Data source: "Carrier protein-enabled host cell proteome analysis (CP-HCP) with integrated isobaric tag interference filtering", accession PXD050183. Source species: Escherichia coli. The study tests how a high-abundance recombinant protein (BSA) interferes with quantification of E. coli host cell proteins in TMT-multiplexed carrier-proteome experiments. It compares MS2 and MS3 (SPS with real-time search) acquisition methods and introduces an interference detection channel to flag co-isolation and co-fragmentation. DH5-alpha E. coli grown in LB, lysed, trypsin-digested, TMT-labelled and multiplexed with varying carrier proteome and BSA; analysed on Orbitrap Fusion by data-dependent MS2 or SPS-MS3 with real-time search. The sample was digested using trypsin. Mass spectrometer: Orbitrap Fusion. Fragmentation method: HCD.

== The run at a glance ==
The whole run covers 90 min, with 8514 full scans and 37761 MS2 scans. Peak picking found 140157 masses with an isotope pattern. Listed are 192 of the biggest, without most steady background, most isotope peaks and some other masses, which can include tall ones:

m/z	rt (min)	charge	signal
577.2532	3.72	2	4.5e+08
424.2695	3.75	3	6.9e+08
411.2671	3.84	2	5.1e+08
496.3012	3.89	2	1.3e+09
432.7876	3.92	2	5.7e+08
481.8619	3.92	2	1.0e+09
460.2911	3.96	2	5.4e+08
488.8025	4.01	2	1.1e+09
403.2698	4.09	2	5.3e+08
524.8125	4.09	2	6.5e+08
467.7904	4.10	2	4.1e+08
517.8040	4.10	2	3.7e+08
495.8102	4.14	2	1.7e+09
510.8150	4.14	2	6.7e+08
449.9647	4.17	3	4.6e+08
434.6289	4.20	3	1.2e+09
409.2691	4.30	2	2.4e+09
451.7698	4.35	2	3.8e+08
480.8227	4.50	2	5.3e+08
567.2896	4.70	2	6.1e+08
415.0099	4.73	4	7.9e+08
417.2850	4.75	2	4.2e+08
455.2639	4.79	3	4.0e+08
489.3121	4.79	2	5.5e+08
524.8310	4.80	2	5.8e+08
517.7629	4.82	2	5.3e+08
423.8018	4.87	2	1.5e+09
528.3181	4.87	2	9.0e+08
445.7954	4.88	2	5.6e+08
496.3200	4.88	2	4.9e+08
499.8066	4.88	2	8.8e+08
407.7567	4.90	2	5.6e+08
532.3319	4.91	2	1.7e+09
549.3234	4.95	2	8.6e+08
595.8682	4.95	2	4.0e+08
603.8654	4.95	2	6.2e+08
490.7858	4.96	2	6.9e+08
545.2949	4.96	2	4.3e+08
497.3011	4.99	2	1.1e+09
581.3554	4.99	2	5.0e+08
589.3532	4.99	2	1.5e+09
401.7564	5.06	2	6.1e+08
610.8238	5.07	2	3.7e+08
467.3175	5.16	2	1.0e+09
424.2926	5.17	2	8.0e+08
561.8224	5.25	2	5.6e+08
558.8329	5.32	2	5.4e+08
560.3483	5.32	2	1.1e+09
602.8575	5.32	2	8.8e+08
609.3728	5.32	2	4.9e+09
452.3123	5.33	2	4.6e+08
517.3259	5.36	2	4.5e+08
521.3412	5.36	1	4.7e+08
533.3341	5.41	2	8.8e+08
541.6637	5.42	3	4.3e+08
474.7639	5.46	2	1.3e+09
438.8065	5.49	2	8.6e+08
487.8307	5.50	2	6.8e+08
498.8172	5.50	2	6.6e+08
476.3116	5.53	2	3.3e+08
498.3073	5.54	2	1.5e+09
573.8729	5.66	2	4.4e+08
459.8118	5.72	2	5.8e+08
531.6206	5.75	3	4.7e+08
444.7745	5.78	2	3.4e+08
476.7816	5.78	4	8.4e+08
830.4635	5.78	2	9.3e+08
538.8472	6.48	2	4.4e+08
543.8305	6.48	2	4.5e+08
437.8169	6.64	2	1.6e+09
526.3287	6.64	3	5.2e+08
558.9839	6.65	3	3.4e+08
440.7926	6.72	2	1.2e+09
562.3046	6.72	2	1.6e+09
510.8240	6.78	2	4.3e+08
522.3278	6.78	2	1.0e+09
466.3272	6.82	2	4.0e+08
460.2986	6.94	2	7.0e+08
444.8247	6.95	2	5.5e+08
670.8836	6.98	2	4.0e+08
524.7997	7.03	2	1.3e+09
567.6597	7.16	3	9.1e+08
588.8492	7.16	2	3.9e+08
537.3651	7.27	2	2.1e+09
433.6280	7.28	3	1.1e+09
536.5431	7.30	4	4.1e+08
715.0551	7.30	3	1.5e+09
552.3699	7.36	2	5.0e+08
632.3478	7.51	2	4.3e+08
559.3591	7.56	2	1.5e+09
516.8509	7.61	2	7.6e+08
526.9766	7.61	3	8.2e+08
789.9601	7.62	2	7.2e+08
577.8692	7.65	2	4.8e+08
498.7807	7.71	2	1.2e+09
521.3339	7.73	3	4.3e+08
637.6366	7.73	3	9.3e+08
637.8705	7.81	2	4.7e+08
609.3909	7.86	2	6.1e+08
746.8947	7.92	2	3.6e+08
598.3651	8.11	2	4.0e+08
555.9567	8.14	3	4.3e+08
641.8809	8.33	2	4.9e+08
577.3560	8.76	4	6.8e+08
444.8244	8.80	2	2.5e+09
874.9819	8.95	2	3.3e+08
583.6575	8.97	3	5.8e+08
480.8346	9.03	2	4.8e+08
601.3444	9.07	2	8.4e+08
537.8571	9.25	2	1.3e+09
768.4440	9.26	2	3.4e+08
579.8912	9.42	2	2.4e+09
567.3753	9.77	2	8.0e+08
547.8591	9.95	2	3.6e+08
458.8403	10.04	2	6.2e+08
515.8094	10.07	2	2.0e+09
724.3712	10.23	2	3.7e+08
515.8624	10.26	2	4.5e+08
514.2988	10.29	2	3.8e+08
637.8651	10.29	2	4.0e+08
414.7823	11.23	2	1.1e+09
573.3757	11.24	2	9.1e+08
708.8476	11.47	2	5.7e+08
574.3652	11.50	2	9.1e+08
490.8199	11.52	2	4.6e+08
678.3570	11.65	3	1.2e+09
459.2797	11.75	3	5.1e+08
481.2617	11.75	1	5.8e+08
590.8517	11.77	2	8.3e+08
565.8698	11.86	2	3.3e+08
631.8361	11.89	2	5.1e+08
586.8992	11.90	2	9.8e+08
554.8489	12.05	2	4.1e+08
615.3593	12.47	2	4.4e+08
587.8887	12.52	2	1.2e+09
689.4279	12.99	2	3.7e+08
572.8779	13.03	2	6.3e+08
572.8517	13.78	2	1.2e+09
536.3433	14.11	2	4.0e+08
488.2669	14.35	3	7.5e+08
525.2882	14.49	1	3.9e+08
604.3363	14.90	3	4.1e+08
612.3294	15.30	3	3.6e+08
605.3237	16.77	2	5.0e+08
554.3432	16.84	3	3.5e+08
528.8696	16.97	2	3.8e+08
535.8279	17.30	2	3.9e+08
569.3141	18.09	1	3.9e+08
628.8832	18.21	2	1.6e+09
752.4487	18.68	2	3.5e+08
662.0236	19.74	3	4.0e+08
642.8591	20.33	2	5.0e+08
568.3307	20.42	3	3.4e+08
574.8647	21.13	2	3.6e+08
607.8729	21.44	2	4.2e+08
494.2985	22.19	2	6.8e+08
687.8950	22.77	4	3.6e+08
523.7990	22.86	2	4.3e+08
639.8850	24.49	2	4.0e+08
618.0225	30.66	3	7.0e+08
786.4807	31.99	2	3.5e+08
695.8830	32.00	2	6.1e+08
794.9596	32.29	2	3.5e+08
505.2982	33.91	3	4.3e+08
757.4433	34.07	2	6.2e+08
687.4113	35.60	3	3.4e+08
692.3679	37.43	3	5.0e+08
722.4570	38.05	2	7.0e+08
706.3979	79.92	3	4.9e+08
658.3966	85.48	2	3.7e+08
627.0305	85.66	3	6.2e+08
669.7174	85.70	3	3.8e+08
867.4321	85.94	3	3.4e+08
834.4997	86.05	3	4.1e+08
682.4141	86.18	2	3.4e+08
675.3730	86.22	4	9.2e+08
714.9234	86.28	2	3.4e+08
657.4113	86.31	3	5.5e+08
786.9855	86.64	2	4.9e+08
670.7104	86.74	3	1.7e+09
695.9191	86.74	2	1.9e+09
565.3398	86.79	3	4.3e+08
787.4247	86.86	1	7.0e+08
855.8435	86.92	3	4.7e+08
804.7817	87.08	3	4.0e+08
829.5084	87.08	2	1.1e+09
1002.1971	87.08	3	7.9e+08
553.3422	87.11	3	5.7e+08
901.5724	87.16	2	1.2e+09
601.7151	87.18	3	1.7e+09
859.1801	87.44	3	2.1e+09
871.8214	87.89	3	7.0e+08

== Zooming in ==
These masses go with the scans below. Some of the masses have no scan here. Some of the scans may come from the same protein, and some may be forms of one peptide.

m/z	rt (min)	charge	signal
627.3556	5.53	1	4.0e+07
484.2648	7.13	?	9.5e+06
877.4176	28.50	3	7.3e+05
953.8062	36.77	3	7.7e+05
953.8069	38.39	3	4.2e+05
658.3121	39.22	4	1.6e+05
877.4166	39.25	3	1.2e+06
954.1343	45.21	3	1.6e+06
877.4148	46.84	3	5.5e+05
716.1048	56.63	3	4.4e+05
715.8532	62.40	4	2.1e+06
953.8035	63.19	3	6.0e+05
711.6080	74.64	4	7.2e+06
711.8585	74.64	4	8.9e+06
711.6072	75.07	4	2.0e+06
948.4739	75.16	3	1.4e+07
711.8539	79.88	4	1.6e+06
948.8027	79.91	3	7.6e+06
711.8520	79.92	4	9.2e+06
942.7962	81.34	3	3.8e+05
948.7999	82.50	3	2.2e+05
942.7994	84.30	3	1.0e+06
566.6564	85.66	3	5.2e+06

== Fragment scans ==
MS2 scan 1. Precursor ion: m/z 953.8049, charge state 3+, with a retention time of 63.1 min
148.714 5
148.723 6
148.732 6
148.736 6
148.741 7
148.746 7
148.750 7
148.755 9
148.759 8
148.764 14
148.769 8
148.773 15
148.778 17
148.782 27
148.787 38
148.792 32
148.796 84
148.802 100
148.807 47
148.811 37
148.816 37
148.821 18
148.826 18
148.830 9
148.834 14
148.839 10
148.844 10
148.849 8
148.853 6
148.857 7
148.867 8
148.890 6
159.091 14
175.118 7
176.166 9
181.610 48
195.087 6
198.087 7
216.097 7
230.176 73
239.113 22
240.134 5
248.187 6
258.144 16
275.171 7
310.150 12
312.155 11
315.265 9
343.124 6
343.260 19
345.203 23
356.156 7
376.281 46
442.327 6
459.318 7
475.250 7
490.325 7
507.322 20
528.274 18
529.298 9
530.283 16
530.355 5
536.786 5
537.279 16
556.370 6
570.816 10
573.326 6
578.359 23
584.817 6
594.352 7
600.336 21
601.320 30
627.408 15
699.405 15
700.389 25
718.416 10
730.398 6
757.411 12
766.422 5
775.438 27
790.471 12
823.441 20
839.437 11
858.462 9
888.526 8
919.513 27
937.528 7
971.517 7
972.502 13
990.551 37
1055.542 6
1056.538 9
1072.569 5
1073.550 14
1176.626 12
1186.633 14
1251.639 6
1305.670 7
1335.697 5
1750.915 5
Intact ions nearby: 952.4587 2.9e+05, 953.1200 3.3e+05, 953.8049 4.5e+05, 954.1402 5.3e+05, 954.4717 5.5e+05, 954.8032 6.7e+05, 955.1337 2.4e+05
Peaks accounted for: 376.281 = y1, 507.322 = y2, 578.359 = y3, 766.422 = y5, 823.441 = y6, 529.298 = b3, 600.336 = b4, 699.405 = b5, 971.517 = b8, 1072.569 = b9, 1055.542 = b9-NH3
Match: (+229.16)-NGQAVGTNTIGSSEAC(+57.02)M(+15.99)LGGMAMK(+229.16) (0.90)
Source protein: Glutamate decarboxylase beta (gadB, P69911) (or a close relative)

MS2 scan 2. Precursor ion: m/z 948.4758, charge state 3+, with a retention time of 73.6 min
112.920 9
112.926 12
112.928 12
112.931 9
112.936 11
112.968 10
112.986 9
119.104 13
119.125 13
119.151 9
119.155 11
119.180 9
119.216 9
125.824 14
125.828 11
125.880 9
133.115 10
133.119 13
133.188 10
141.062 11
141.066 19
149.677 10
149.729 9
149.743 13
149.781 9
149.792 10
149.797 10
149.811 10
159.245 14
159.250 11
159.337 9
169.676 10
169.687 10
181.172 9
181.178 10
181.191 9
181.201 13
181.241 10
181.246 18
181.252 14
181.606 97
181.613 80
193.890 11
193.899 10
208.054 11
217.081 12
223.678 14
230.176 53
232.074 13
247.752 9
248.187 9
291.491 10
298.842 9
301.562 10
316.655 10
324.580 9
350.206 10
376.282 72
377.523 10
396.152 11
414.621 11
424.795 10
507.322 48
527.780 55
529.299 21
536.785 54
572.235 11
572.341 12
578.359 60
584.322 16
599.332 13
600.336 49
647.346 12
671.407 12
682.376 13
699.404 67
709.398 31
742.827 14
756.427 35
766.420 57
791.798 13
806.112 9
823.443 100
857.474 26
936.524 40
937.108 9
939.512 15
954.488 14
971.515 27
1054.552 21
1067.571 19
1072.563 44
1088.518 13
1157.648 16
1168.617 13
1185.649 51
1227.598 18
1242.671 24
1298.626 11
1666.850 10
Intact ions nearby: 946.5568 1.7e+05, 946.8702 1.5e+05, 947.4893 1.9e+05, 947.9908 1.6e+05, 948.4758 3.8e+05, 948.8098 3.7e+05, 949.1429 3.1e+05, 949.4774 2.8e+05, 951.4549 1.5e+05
Compared with scan 1, the neutral mass is about 15.99 Da lighter. Shared peaks include scan 1's b5, b8, b9, y1, y2, y3, y5 and y6.
Peaks accounted for: 376.282 = y1, 507.322 = y2, 578.359 = y3, 709.398 = y4, 766.420 = y5, 823.443 = y6, 936.524 = y7, 1067.571 = y8, 1227.598 = y9, 1298.626 = y10, 529.299 = b3, 600.336 = b4, 699.404 = b5, 756.427 = b6, 857.474 = b7, 971.515 = b8, 1072.563 = b9, 1185.649 = b10, 1242.671 = b11, 682.376 = b5-NH3, 954.488 = b8-NH3, 1054.552 = b9-H2O, 1168.617 = b10-NH3, 572.341 = a4, 671.407 = a5, 1157.648 = a10, 217.081 = internal SE, 232.074 = internal AC(+57.02)
Match: (+229.16)-NGQAVGTNTIGSSEAC(+57.02)MLGGMAMK(+229.16) (0.99)
Source protein: Glutamate decarboxylase beta (gadB, P69911) (or a close relative)

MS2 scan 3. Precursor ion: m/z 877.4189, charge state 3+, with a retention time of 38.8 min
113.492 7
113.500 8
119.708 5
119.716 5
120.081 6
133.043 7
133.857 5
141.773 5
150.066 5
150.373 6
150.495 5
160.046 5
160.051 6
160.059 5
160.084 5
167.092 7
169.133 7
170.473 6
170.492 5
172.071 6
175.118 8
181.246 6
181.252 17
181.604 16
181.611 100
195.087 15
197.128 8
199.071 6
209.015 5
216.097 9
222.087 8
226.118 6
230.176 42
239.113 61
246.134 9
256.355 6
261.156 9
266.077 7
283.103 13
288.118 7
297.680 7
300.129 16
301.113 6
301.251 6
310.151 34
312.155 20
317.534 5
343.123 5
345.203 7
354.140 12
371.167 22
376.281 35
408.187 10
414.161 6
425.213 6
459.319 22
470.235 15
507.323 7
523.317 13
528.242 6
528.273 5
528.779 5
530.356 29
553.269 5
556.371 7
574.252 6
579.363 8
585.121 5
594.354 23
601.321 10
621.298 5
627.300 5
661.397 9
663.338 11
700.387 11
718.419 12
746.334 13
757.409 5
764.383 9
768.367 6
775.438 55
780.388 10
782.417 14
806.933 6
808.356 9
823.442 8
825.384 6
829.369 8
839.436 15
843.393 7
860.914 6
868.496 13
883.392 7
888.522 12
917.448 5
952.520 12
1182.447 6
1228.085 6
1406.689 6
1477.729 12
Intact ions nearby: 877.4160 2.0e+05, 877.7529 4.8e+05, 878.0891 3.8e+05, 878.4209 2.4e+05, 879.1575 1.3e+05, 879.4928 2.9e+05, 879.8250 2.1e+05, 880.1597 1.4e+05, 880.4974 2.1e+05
Relative to scan 1, the neutral mass is about 229.16 Da lighter. Shared peaks include that scan's y1. Shifted by that mass: scan 1's b5 to 470.235, b9 to 843.393.
Peaks accounted for: 376.281 = y1, 523.317 = y2, 594.354 = y3, 297.680 = y3^2, 782.417 = y5, 839.436 = y6, 952.520 = y7, 172.071 = b2, 300.129 = b3, 371.167 = b4, 470.235 = b5, 843.393 = b9, 530.356 = y3-CH4SO, 661.397 = y4-CH4SO, 718.419 = y5-CH4SO, 775.438 = y6-CH4SO, 888.522 = y7-CH4SO, 829.369 = y14-NH3^2, 283.103 = b3-NH3, 354.140 = b4-NH3, 825.384 = b9-H2O, 133.043 = Imm-C(cam)
Match: NGQAVGTNTIGSSEAC(+57.02)MLGGMAM(+15.99)K(+229.16) (0.90)
Source protein: Glutamate decarboxylase beta (gadB, P69911) (or a close relative)

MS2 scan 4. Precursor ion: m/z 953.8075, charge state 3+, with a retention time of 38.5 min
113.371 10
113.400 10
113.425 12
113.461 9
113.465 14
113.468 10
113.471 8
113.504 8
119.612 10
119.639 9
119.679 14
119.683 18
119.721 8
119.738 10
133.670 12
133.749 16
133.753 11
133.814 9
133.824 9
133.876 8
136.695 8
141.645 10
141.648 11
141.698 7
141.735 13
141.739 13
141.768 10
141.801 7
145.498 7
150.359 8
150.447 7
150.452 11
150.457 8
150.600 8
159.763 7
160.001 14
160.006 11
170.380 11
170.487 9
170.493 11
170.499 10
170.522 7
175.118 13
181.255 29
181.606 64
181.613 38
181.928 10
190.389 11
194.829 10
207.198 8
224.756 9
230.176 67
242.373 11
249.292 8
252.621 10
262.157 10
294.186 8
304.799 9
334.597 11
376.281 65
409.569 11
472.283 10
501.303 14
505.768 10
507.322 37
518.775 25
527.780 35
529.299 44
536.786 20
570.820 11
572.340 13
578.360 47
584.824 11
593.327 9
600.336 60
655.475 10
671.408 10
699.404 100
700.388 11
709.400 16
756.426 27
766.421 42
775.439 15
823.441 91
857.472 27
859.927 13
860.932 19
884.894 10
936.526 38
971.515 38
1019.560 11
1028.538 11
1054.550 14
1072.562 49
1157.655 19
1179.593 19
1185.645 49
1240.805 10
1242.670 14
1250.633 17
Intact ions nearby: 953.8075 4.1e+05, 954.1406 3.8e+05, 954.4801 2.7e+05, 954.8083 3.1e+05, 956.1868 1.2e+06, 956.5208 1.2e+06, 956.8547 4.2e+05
Same precursor as scan 1, but 25 min earlier. Recurring here: that scan's b5, b8, b9, y1, y2, y3, y5 and y6.
Peaks accounted for: 376.281 = y1, 507.322 = y2, 578.360 = y3, 709.400 = y4, 766.421 = y5, 823.441 = y6, 936.526 = y7, 529.299 = b3, 600.336 = b4, 699.404 = b5, 756.426 = b6, 857.472 = b7, 971.515 = b8, 1072.562 = b9, 1185.645 = b10, 1242.670 = b11, 1019.560 = y8-CH4SO, 1179.593 = y9-CH4SO, 1250.633 = y10-CH4SO, 1054.550 = b9-H2O, 501.303 = a3, 572.340 = a4, 671.408 = a5, 1157.655 = a10
Match: (+229.16)-NGQAVGTNTIGSSEAC(+57.02)M(+15.99)LGGMAMK(+229.16) (0.99)
Source protein: Glutamate decarboxylase beta (gadB, P69911) (or a close relative)

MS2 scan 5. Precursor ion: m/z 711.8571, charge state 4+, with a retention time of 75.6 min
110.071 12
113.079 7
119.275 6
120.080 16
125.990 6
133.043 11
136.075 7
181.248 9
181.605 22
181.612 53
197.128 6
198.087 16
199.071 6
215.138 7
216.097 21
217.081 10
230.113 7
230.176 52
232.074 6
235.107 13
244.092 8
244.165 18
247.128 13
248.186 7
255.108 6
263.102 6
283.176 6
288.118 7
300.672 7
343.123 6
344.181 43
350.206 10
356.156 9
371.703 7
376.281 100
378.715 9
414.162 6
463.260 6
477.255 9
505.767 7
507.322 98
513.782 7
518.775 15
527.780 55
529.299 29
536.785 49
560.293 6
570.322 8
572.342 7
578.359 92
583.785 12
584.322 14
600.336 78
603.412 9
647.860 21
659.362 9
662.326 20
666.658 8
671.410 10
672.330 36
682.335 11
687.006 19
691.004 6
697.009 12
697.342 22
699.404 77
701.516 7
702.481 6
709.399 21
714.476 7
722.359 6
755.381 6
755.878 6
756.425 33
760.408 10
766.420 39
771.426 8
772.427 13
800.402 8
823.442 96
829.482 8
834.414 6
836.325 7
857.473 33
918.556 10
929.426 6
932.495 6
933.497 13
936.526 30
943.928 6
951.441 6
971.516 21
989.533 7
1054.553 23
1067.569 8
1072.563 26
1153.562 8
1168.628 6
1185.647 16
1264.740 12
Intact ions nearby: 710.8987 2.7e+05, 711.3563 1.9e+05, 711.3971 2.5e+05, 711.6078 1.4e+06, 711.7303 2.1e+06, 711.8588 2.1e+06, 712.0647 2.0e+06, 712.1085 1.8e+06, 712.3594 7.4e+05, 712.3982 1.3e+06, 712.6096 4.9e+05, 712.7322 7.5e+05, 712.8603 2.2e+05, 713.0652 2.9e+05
Peaks accounted for: 376.281 = y1, 507.322 = y2, 578.359 = y3, 709.399 = y4, 766.420 = y5, 823.442 = y6, 936.526 = y7, 1067.569 = y8, 529.299 = b3, 600.336 = b4, 699.404 = b5, 756.425 = b6, 857.473 = b7, 971.516 = b8, 1072.563 = b9, 1185.647 = b10, 1054.553 = b9-H2O, 1168.628 = b10-NH3, 572.342 = a4, 671.410 = a5, 829.482 = a7, 197.128 = internal TI-H2O, 198.087 = internal TN-H2O, 199.071 = internal SE-H2O, 215.138 = internal TI, 216.097 = internal TN, 217.081 = internal SE, 288.118 = internal SEA, 133.043 = Imm-C(cam)
Match: (+229.16)-NGQAVGTNTIGSSEAC(+57.02)MLGGMAMK(+229.16) with an M+1 precursor (0.99)
Source protein: Glutamate decarboxylase beta (gadB, P69911) (or a close relative)

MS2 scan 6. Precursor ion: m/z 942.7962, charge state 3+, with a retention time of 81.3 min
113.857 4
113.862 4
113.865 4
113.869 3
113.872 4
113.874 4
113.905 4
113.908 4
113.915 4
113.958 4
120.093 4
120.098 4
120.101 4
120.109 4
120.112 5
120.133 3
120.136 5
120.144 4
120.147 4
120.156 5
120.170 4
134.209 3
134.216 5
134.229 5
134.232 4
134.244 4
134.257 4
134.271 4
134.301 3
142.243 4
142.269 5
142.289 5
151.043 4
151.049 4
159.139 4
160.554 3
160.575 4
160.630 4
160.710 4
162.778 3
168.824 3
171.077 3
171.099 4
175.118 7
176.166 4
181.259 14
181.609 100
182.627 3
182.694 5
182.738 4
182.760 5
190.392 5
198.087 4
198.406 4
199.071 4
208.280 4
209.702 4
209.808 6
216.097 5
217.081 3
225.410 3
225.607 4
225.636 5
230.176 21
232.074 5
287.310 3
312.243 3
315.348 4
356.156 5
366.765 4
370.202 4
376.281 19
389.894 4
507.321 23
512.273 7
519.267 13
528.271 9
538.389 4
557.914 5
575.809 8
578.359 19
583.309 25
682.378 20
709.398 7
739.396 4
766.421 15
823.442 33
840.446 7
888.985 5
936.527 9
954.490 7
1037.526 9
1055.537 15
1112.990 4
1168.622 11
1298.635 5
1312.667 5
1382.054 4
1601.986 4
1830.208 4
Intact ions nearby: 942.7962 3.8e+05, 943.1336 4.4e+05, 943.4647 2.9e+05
Peaks accounted for: 376.281 = y1, 507.321 = y2, 578.359 = y3, 709.398 = y4, 766.421 = y5, 823.442 = y6, 936.527 = y7, 1298.635 = y10, 512.273 = b3, 583.309 = b4, 682.378 = b5, 739.396 = b6, 840.446 = b7, 954.490 = b8, 1055.537 = b9, 1168.622 = b10, 1312.667 = b12, 1037.526 = b9-H2O
Match: (+229.16)-N(-17.03)GQAVGTNTIGSSEAC(+57.02)MLGGMAMK(+229.16) (0.45); (+229.16)-NGQ(-17.03)AVGTNTIGSSEAC(+57.02)MLGGMAMK(+229.16) (0.30)
Source protein: Glutamate decarboxylase beta (gadB, P69911) (or a close relative), if the peptide is right

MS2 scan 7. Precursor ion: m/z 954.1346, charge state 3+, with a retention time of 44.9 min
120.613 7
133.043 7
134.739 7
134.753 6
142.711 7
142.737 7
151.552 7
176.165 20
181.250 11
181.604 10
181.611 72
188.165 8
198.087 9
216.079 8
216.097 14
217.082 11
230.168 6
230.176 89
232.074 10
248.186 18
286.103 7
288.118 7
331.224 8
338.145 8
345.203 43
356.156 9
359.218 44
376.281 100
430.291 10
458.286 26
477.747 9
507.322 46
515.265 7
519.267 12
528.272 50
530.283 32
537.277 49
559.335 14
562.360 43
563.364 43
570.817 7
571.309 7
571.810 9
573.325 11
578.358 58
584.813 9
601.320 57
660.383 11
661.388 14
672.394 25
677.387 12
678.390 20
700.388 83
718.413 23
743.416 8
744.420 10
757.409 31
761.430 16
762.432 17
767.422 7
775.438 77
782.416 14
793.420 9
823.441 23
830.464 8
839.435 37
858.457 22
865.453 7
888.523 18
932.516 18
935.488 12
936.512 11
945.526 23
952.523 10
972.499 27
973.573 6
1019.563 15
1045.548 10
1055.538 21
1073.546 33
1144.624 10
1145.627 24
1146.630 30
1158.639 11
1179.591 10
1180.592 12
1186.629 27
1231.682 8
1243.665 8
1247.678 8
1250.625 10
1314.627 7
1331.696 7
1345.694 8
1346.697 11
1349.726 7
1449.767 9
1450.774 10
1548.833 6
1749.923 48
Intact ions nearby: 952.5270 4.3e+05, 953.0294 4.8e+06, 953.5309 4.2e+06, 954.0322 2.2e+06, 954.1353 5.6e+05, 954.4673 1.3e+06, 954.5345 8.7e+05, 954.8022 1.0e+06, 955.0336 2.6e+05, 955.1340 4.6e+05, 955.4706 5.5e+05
Relative to scan 4, this peptide measures about 0.98 Da heavier. Recurring here: scan 4's y1, y2 and y3. Shifted by that mass: that scan's b3 to 530.283, b4 to 601.320, b5 to 700.388, b6 to 757.409, b7 to 858.457.
Peaks accounted for: 376.281 = y1, 507.322 = y2, 578.358 = y3, 782.416 = y5, 839.435 = y6, 952.523 = y7, 1314.627 = y10, 345.203 = b1, 530.283 = b3, 601.320 = b4, 700.388 = b5, 757.409 = b6, 858.457 = b7, 972.499 = b8, 1073.546 = b9, 1186.629 = b10, 1243.665 = b11, 718.413 = y5-CH4SO, 775.438 = y6-CH4SO, 888.523 = y7-CH4SO, 935.488 = y7-NH3, 1019.563 = y8-CH4SO, 1179.591 = y9-CH4SO, 1055.538 = b9-H2O, 573.325 = a4, 672.394 = a5, 830.464 = a7, 1045.548 = a9, 1158.639 = a10, 133.043 = Imm-C(cam), 1180.592 = y9-CH4SO 13C
Match: (+229.16)-N(+0.98)GQAVGTNTIGSSEAC(+57.02)MLGGM(+15.99)AMK(+229.16) (0.98)
Source protein: Glutamate decarboxylase beta (gadB, P69911) (or a close relative)

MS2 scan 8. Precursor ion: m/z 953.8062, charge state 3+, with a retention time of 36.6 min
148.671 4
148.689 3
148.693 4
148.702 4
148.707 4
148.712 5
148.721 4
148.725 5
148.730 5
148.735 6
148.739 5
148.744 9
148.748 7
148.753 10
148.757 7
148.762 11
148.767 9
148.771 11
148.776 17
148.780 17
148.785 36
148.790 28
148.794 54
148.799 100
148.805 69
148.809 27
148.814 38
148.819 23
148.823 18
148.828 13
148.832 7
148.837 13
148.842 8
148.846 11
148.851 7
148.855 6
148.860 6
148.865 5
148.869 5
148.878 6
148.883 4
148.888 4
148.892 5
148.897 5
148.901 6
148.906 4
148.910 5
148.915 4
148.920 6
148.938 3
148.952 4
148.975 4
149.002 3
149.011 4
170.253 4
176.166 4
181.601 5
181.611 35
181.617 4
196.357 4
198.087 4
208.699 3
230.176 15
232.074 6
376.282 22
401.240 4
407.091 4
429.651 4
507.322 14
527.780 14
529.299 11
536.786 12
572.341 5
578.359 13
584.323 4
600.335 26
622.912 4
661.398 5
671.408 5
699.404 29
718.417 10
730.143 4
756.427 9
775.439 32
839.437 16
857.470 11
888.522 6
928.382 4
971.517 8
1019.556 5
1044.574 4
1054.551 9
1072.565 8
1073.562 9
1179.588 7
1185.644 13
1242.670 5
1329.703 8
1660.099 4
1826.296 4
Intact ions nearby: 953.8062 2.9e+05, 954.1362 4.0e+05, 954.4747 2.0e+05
The same precursor as scan 1, but 27 min earlier. A modification may sit on another residue here, which would move the fragments between the two sites. The peaks in common include scan 1's b3, b4, b5, b8, b9, y1, y2 and y3.
Peaks accounted for: 376.282 = y1, 507.322 = y2, 578.359 = y3, 839.437 = y6, 401.240 = b2, 529.299 = b3, 600.335 = b4, 699.404 = b5, 756.427 = b6, 857.470 = b7, 971.517 = b8, 1072.565 = b9, 1185.644 = b10, 1242.670 = b11, 1329.703 = b12, 661.398 = y4-CH4SO, 718.417 = y5-CH4SO, 775.439 = y6-CH4SO, 888.522 = y7-CH4SO, 1054.551 = b9-H2O, 572.341 = a4, 671.408 = a5, 1044.574 = a9, 1073.562 = b9 13C
Match: (+229.16)-NGQAVGTNTIGSSEAC(+57.02)MLGGM(+15.99)AMK(+229.16) (0.98)
Source protein: Glutamate decarboxylase beta (gadB, P69911) (or a close relative)

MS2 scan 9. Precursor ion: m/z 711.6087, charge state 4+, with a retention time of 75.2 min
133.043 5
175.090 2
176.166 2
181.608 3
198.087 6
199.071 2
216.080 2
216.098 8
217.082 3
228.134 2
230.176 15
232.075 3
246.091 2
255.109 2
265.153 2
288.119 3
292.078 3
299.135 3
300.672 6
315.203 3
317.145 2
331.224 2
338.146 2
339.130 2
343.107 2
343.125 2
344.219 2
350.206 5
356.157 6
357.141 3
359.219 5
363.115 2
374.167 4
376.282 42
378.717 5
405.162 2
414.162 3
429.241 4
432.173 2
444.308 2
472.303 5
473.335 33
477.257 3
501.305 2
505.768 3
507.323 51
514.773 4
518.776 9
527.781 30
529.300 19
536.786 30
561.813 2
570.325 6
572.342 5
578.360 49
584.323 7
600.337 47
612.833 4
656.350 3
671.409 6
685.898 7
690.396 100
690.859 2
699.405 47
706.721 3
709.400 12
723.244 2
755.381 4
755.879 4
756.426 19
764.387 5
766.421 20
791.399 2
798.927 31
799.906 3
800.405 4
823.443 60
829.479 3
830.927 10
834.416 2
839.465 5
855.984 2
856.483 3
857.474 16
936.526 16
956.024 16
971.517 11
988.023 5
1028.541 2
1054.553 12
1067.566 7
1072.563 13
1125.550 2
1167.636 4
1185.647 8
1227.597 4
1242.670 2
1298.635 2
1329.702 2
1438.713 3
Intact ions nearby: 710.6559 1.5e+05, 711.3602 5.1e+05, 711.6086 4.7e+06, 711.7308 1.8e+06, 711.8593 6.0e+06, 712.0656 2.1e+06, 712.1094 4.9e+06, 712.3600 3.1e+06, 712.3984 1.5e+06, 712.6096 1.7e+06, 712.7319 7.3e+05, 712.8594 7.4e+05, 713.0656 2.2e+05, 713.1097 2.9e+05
Same neutral mass as scan 2, at another charge, but 2 min later. The peaks in common include scan 2's y3, y4, y5, y6, y7, y8, y9 and y10.
Peaks accounted for: 376.282 = y1, 507.323 = y2, 578.360 = y3, 709.400 = y4, 766.421 = y5, 823.443 = y6, 936.526 = y7, 1067.566 = y8, 1227.597 = y9, 1298.635 = y10, 344.219 = b1, 529.300 = b3, 600.337 = b4, 699.405 = b5, 756.426 = b6, 857.474 = b7, 971.517 = b8, 1072.563 = b9, 1185.647 = b10, 1242.670 = b11, 1329.702 = b12, 839.465 = b7-H2O, 1054.553 = b9-H2O, 1167.636 = b10-H2O, 501.305 = a3, 572.342 = a4, 671.409 = a5, 829.479 = a7, 198.087 = internal TN-H2O, 199.071 = internal SE-H2O, 216.098 = internal TN, 217.082 = internal SE, 228.134 = internal AVG, 232.075 = internal AC(+57.02), 246.091 = internal GGM, 288.119 = internal SEA, 292.078 = internal C(+57.02)M, 299.135 = internal TNT-H2O, 317.145 = internal TNT, 363.115 = internal AC(+57.02)M, 374.167 = internal GTNT, 405.162 = internal C(+57.02)ML, 133.043 = Imm-C(cam)
Match: (+229.16)-NGQAVGTNTIGSSEAC(+57.02)MLGGMAMK(+229.16) (0.99)
Source protein: Glutamate decarboxylase beta (gadB, P69911) (or a close relative)

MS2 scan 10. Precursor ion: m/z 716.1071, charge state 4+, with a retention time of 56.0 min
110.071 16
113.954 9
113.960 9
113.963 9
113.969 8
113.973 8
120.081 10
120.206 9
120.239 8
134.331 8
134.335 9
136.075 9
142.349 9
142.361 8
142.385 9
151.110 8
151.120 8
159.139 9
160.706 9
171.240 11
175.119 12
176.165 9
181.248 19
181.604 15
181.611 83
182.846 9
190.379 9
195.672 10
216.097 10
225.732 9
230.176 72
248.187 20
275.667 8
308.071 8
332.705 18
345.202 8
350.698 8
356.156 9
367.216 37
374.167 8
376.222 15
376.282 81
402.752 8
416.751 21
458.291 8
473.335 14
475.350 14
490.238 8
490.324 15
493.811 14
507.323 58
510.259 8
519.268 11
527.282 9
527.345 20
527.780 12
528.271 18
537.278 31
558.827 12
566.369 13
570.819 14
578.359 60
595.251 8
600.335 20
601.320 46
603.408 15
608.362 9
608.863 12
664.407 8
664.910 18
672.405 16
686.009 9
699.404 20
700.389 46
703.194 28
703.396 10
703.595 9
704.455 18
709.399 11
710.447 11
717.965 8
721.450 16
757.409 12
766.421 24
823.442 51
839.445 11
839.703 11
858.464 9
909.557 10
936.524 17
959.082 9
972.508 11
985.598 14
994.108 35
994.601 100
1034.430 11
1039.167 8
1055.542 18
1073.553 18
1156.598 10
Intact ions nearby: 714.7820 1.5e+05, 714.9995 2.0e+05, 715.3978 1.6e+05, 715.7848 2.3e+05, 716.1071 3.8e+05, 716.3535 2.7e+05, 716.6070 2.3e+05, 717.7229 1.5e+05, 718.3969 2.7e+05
Peaks accounted for: 376.282 = y1, 507.323 = y2, 578.359 = y3, 709.399 = y4, 766.421 = y5, 823.442 = y6, 936.524 = y7, 345.202 = b1, 601.320 = b4, 700.389 = b5, 757.409 = b6, 858.464 = b7, 972.508 = b8, 1073.553 = b9, 1055.542 = b9-H2O
Match: (+229.16)-N(+0.98)GQAVGTNTIGSSEAC(+57.02)M(+15.99)LGGMAMK(+229.16) with an M+1 precursor (0.90)
Source protein: Glutamate decarboxylase beta (gadB, P69911) (or a close relative)

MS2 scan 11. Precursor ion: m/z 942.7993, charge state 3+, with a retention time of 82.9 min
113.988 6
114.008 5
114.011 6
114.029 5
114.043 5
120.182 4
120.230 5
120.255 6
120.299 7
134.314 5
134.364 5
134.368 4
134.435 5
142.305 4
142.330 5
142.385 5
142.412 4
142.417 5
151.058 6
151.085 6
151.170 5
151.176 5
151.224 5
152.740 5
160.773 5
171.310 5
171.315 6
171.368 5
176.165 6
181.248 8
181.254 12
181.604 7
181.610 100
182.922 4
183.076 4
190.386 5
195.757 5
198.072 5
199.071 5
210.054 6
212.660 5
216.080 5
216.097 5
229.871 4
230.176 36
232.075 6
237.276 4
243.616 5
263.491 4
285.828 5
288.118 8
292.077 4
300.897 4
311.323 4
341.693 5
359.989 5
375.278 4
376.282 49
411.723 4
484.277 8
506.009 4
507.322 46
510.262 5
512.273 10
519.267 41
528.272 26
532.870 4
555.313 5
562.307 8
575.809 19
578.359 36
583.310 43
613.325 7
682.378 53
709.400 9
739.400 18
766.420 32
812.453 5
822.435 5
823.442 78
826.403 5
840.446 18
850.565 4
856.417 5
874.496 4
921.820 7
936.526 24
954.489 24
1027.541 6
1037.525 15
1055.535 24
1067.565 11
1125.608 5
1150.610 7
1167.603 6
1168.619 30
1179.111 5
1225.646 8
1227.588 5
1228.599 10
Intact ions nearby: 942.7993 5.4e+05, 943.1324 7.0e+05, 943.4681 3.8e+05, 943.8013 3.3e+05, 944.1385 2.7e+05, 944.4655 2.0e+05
Peaks accounted for: 376.282 = y1, 507.322 = y2, 578.359 = y3, 709.400 = y4, 766.420 = y5, 823.442 = y6, 936.526 = y7, 1067.565 = y8, 1227.588 = y9, 512.273 = b3, 583.310 = b4, 682.378 = b5, 739.400 = b6, 840.446 = b7, 954.489 = b8, 1055.535 = b9, 1168.619 = b10, 1225.646 = b11, 822.435 = b7-H2O, 1037.525 = b9-H2O, 1150.610 = b10-H2O, 484.277 = a3, 555.313 = a4, 812.453 = a7, 1027.541 = a9, 232.075 = internal AC(+57.02), 288.118 = internal SEA
Match: (+229.16)-N(-17.03)GQAVGTNTIGSSEAC(+57.02)MLGGMAMK(+229.16) (0.45); (+229.16)-NGQ(-17.03)AVGTNTIGSSEAC(+57.02)MLGGMAMK(+229.16) (0.30)
Source protein: Glutamate decarboxylase beta (gadB, P69911) (or a close relative), if the peptide is right

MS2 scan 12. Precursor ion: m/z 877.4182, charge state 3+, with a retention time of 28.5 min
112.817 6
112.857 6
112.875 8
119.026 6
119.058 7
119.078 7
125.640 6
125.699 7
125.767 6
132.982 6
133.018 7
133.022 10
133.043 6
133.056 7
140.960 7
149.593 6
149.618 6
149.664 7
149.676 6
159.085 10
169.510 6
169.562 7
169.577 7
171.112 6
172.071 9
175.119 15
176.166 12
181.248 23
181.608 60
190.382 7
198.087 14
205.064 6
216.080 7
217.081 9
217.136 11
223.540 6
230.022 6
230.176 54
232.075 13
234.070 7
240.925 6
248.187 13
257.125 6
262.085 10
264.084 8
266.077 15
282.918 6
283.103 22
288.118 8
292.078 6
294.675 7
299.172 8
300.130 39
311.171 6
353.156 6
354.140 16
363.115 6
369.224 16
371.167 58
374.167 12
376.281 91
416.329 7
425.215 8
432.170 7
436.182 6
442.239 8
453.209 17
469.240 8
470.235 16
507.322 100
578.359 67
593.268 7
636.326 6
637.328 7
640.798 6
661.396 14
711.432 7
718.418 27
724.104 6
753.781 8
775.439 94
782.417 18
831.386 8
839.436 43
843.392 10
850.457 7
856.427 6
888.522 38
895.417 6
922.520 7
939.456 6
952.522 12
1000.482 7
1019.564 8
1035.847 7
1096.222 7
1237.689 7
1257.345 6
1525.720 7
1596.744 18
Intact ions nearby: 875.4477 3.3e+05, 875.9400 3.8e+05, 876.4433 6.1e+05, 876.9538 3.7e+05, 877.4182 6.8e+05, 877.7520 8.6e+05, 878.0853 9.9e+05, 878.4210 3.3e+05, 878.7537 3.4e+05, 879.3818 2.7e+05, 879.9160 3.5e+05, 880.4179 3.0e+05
Same precursor as scan 3, but 10 min earlier. A modification may sit on another residue here, which would move the fragments between the two sites. The peaks in common include that scan's b3, b4, b5, b9, y1, y5, y6 and y7.
Peaks accounted for: 376.281 = y1, 507.322 = y2, 578.359 = y3, 782.417 = y5, 839.436 = y6, 952.522 = y7, 172.071 = b2, 300.130 = b3, 371.167 = b4, 470.235 = b5, 843.392 = b9, 661.396 = y4-CH4SO, 718.418 = y5-CH4SO, 775.439 = y6-CH4SO, 888.522 = y7-CH4SO, 1019.564 = y8-CH4SO, 283.103 = b3-NH3, 353.156 = b4-H2O, 354.140 = b4-NH3, 453.209 = b5-NH3, 939.456 = b10-NH3, 257.125 = internal GQA, 262.085 = internal GGM(+15.99), 288.118 = internal SEA, 299.172 = internal QAV, 363.115 = internal AC(+57.02)M, 374.167 = internal GTNT, 133.043 = Imm-C(cam)
Match: NGQAVGTNTIGSSEAC(+57.02)MLGGM(+15.99)AMK(+229.16) (0.90)
Source protein: Glutamate decarboxylase beta (gadB, P69911) (or a close relative)

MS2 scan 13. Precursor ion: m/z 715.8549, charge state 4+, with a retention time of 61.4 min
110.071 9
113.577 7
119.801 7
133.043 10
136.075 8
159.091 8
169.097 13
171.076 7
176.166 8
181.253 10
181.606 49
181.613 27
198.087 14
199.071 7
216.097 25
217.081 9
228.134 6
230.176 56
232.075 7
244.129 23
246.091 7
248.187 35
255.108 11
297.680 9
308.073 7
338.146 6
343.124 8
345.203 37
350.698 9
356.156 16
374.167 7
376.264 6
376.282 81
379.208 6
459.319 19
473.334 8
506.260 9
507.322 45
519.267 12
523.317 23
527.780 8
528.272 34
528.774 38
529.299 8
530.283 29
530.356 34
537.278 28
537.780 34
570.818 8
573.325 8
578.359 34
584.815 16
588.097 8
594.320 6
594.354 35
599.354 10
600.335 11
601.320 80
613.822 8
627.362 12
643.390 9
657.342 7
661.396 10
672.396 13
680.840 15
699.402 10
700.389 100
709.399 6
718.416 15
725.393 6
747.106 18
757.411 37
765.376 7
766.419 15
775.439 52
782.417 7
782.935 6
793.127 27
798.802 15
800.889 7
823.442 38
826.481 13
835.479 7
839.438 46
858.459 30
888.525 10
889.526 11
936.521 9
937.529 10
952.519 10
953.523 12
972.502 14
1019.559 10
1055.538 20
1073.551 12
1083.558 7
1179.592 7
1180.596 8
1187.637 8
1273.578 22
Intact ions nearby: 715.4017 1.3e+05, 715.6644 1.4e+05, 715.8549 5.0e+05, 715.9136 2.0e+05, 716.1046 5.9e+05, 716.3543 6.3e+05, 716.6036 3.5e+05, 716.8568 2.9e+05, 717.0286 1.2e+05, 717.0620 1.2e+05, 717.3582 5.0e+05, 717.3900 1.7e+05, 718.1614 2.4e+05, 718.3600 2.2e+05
Same neutral mass as scan 7, in a different charge state, but 17 min later. A modification may sit on another residue here, which would move the fragments between the two sites. Shared peaks include that scan's b6, b7, b8, b9, y1, y5, y6 and y7.
Peaks accounted for: 376.282 = y1, 523.317 = y2, 594.354 = y3, 297.680 = y3^2, 725.393 = y4, 782.417 = y5, 839.438 = y6, 952.519 = y7, 1083.558 = y8, 345.203 = b1, 530.283 = b3, 601.320 = b4, 700.389 = b5, 757.411 = b6, 858.459 = b7, 972.502 = b8, 1073.551 = b9, 459.319 = y2-CH4SO, 530.356 = y3-CH4SO, 661.396 = y4-CH4SO, 718.416 = y5-CH4SO, 775.439 = y6-CH4SO, 888.525 = y7-CH4SO, 1179.592 = y9-CH4SO, 1055.538 = b9-H2O, 573.325 = a4, 672.396 = a5, 246.091 = internal GGM, 133.043 = Imm-C(cam), 889.526 = y7-CH4SO 13C, 953.523 = y7 13C, 1180.596 = y9-CH4SO 13C
Match: (+229.16)-N(+0.98)GQAVGTNTIGSSEAC(+57.02)MLGGMAM(+15.99)K(+229.16) (0.50); (+229.16)-N(+0.98)GQAVGTNTIGSSEAC(+57.02)MLGGM(+15.99)AMK(+229.16) (0.25); (+229.16)-N(+0.98)GQAVGTNTIGSSEAC(+57.02)M(+15.99)LGGMAMK(+229.16) (0.20)
Source protein: Glutamate decarboxylase beta (gadB, P69911) (or a close relative)

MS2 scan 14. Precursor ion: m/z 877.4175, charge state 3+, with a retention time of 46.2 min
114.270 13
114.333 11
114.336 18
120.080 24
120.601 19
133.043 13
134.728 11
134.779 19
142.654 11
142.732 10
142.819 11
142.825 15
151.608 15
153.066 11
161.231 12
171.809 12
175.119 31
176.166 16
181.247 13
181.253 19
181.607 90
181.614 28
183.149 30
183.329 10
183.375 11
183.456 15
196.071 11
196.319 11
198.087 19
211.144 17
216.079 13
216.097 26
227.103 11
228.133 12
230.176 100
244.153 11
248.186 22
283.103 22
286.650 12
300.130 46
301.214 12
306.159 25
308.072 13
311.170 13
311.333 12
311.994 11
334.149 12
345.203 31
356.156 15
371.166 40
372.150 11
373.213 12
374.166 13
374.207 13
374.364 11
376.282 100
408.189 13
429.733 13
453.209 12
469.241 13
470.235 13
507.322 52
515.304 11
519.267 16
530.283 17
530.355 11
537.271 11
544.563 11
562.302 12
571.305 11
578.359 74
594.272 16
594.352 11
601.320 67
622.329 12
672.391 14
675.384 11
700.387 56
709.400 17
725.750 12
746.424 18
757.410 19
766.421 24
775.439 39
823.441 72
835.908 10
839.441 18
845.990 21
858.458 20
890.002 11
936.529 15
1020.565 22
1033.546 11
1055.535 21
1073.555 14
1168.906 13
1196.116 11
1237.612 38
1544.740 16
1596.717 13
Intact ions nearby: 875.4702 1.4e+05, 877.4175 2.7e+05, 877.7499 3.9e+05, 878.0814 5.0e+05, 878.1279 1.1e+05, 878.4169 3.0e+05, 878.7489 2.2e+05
The same precursor as scan 12, but 18 min later. A modification may sit on another residue here, which would move the fragments between the two sites. The peaks in common include that scan's b3, b4, b5, y1, y2 and y3.
Peaks accounted for: 376.282 = y1, 507.322 = y2, 578.359 = y3, 709.400 = y4, 766.421 = y5, 823.441 = y6, 936.529 = y7, 300.130 = b3, 371.166 = b4, 470.235 = b5, 283.103 = b3-NH3, 453.209 = b5-NH3, 133.043 = Imm-C(cam)
Match: NGQAVGTNTIGSSEAC(+57.02)M(+15.99)LGGMAMK(+229.16) (0.90)
Source protein: Glutamate decarboxylase beta (gadB, P69911) (or a close relative)

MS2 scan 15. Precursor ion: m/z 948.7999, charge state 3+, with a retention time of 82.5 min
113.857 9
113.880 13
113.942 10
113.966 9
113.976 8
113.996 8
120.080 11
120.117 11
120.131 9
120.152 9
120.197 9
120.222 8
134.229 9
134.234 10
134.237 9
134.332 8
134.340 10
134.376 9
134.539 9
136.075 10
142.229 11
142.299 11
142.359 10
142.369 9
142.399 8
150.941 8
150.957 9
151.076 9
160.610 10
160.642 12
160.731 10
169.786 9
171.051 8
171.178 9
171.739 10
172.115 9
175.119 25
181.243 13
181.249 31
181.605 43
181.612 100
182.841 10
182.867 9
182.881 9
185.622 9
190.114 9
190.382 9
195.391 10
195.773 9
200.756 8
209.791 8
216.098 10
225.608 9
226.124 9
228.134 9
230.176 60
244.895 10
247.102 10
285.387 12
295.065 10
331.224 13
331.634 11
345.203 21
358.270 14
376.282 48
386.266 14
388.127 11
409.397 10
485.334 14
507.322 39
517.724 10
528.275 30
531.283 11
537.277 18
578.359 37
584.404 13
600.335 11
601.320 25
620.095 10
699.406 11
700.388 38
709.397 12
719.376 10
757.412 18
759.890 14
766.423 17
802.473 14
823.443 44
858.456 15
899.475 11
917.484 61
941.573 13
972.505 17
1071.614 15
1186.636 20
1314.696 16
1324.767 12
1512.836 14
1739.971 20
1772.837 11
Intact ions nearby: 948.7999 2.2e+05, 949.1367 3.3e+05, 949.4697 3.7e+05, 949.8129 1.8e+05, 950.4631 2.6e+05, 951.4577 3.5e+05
Compared with scan 9, the neutral mass is about 0.97 Da heavier. Shared peaks include that scan's y1, y2, y3, y4, y5 and y6. Moved by the same mass: that scan's b4 to 601.320, b5 to 700.388, b6 to 757.412, b7 to 858.456, b8 to 972.505.
Peaks accounted for: 376.282 = y1, 507.322 = y2, 578.359 = y3, 709.397 = y4, 766.423 = y5, 823.443 = y6, 345.203 = b1, 601.320 = b4, 700.388 = b5, 757.412 = b6, 858.456 = b7, 972.505 = b8, 1186.636 = b10, 358.270 = y1-H2O
Match: (+229.16)-N(+0.98)GQAVGTNTIGSSEAC(+57.02)MLGGMAMK(+229.16) (0.98)
Source protein: Glutamate decarboxylase beta (gadB, P69911) (or a close relative)

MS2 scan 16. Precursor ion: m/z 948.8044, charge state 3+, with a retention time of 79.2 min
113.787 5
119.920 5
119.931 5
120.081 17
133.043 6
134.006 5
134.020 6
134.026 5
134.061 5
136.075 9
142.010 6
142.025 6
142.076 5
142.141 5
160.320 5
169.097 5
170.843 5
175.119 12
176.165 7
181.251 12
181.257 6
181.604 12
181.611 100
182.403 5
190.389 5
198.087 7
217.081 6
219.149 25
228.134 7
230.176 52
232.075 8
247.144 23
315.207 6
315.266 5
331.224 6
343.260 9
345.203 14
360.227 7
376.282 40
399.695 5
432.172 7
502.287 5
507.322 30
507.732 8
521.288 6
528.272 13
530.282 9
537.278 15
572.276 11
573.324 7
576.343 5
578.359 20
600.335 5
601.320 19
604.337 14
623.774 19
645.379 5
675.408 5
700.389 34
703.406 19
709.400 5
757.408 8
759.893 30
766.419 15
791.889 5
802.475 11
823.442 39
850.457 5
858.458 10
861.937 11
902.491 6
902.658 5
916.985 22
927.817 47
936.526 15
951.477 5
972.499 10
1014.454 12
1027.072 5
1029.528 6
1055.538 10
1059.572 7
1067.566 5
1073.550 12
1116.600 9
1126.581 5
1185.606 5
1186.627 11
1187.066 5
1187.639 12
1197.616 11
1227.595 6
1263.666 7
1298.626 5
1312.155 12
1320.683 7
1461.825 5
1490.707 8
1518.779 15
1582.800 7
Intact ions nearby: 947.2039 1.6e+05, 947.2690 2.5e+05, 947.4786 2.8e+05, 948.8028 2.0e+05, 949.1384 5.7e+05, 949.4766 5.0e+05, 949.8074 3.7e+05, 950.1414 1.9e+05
Same precursor as scan 15, but 3 min earlier. Shared peaks include that scan's b8, b10, y1, y2, y3, y4, y5 and y6.
Peaks accounted for: 376.282 = y1, 507.322 = y2, 578.359 = y3, 709.400 = y4, 766.419 = y5, 823.442 = y6, 936.526 = y7, 1067.566 = y8, 1227.595 = y9, 1298.626 = y10, 345.203 = b1, 530.282 = b3, 601.320 = b4, 700.389 = b5, 757.408 = b6, 858.458 = b7, 972.499 = b8, 1073.550 = b9, 1186.627 = b10, 1055.538 = b9-H2O, 502.287 = a3, 573.324 = a4, 228.134 = internal AVG, 133.043 = Imm-C(cam), 1187.639 = b10 13C
Match: (+229.16)-N(+0.98)GQAVGTNTIGSSEAC(+57.02)MLGGMAMK(+229.16) (0.98)
Source protein: Glutamate decarboxylase beta (gadB, P69911) (or a close relative)

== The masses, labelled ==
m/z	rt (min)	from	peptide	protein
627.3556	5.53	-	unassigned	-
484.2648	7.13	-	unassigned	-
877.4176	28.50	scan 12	NGQAVGTNTIGSSEAC(+57.02)MLGGM(+15.99)AMK(+229.16)	gadB (or a close relative)
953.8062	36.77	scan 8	(+229.16)-NGQAVGTNTIGSSEAC(+57.02)MLGGM(+15.99)AMK(+229.16)	gadB (or a close relative)
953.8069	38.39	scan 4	(+229.16)-NGQAVGTNTIGSSEAC(+57.02)M(+15.99)LGGMAMK(+229.16)	gadB (or a close relative)
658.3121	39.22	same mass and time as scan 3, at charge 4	NGQAVGTNTIGSSEAC(+57.02)MLGGMAM(+15.99)K(+229.16)	gadB (or a close relative)
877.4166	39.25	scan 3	NGQAVGTNTIGSSEAC(+57.02)MLGGMAM(+15.99)K(+229.16)	gadB (or a close relative)
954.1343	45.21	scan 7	(+229.16)-N(+0.98)GQAVGTNTIGSSEAC(+57.02)MLGGM(+15.99)AMK(+229.16)	gadB (or a close relative)
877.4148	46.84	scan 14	NGQAVGTNTIGSSEAC(+57.02)M(+15.99)LGGMAMK(+229.16)	gadB (or a close relative)
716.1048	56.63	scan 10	(+229.16)-N(+0.98)GQAVGTNTIGSSEAC(+57.02)M(+15.99)LGGMAMK(+229.16) with an M+1 precursor	gadB (or a close relative)
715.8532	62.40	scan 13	(+229.16)-N(+0.98)GQAVGTNTIGSSEAC(+57.02)MLGGMAM(+15.99)K(+229.16) (site uncertain)	gadB (or a close relative)
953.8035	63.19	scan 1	(+229.16)-NGQAVGTNTIGSSEAC(+57.02)M(+15.99)LGGMAMK(+229.16)	gadB (or a close relative)
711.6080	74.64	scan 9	(+229.16)-NGQAVGTNTIGSSEAC(+57.02)MLGGMAMK(+229.16)	gadB (or a close relative)
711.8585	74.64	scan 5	(+229.16)-NGQAVGTNTIGSSEAC(+57.02)MLGGMAMK(+229.16) with an M+1 precursor	gadB (or a close relative)
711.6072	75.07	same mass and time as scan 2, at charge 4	(+229.16)-NGQAVGTNTIGSSEAC(+57.02)MLGGMAMK(+229.16)	gadB (or a close relative)
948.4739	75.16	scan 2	(+229.16)-NGQAVGTNTIGSSEAC(+57.02)MLGGMAMK(+229.16)	gadB (or a close relative)
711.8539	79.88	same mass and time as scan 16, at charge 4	(+229.16)-N(+0.98)GQAVGTNTIGSSEAC(+57.02)MLGGMAMK(+229.16)	gadB (or a close relative)
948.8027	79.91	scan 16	(+229.16)-N(+0.98)GQAVGTNTIGSSEAC(+57.02)MLGGMAMK(+229.16)	gadB (or a close relative)
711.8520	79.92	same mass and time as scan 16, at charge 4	(+229.16)-N(+0.98)GQAVGTNTIGSSEAC(+57.02)MLGGMAMK(+229.16)	gadB (or a close relative)
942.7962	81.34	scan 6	(+229.16)-N(-17.03)GQAVGTNTIGSSEAC(+57.02)MLGGMAMK(+229.16) (only a guess)	gadB (or a close relative), if the peptide is right
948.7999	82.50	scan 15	(+229.16)-N(+0.98)GQAVGTNTIGSSEAC(+57.02)MLGGMAMK(+229.16)	gadB (or a close relative)
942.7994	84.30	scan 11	(+229.16)-N(-17.03)GQAVGTNTIGSSEAC(+57.02)MLGGMAMK(+229.16) (only a guess)	gadB (or a close relative), if the peptide is right
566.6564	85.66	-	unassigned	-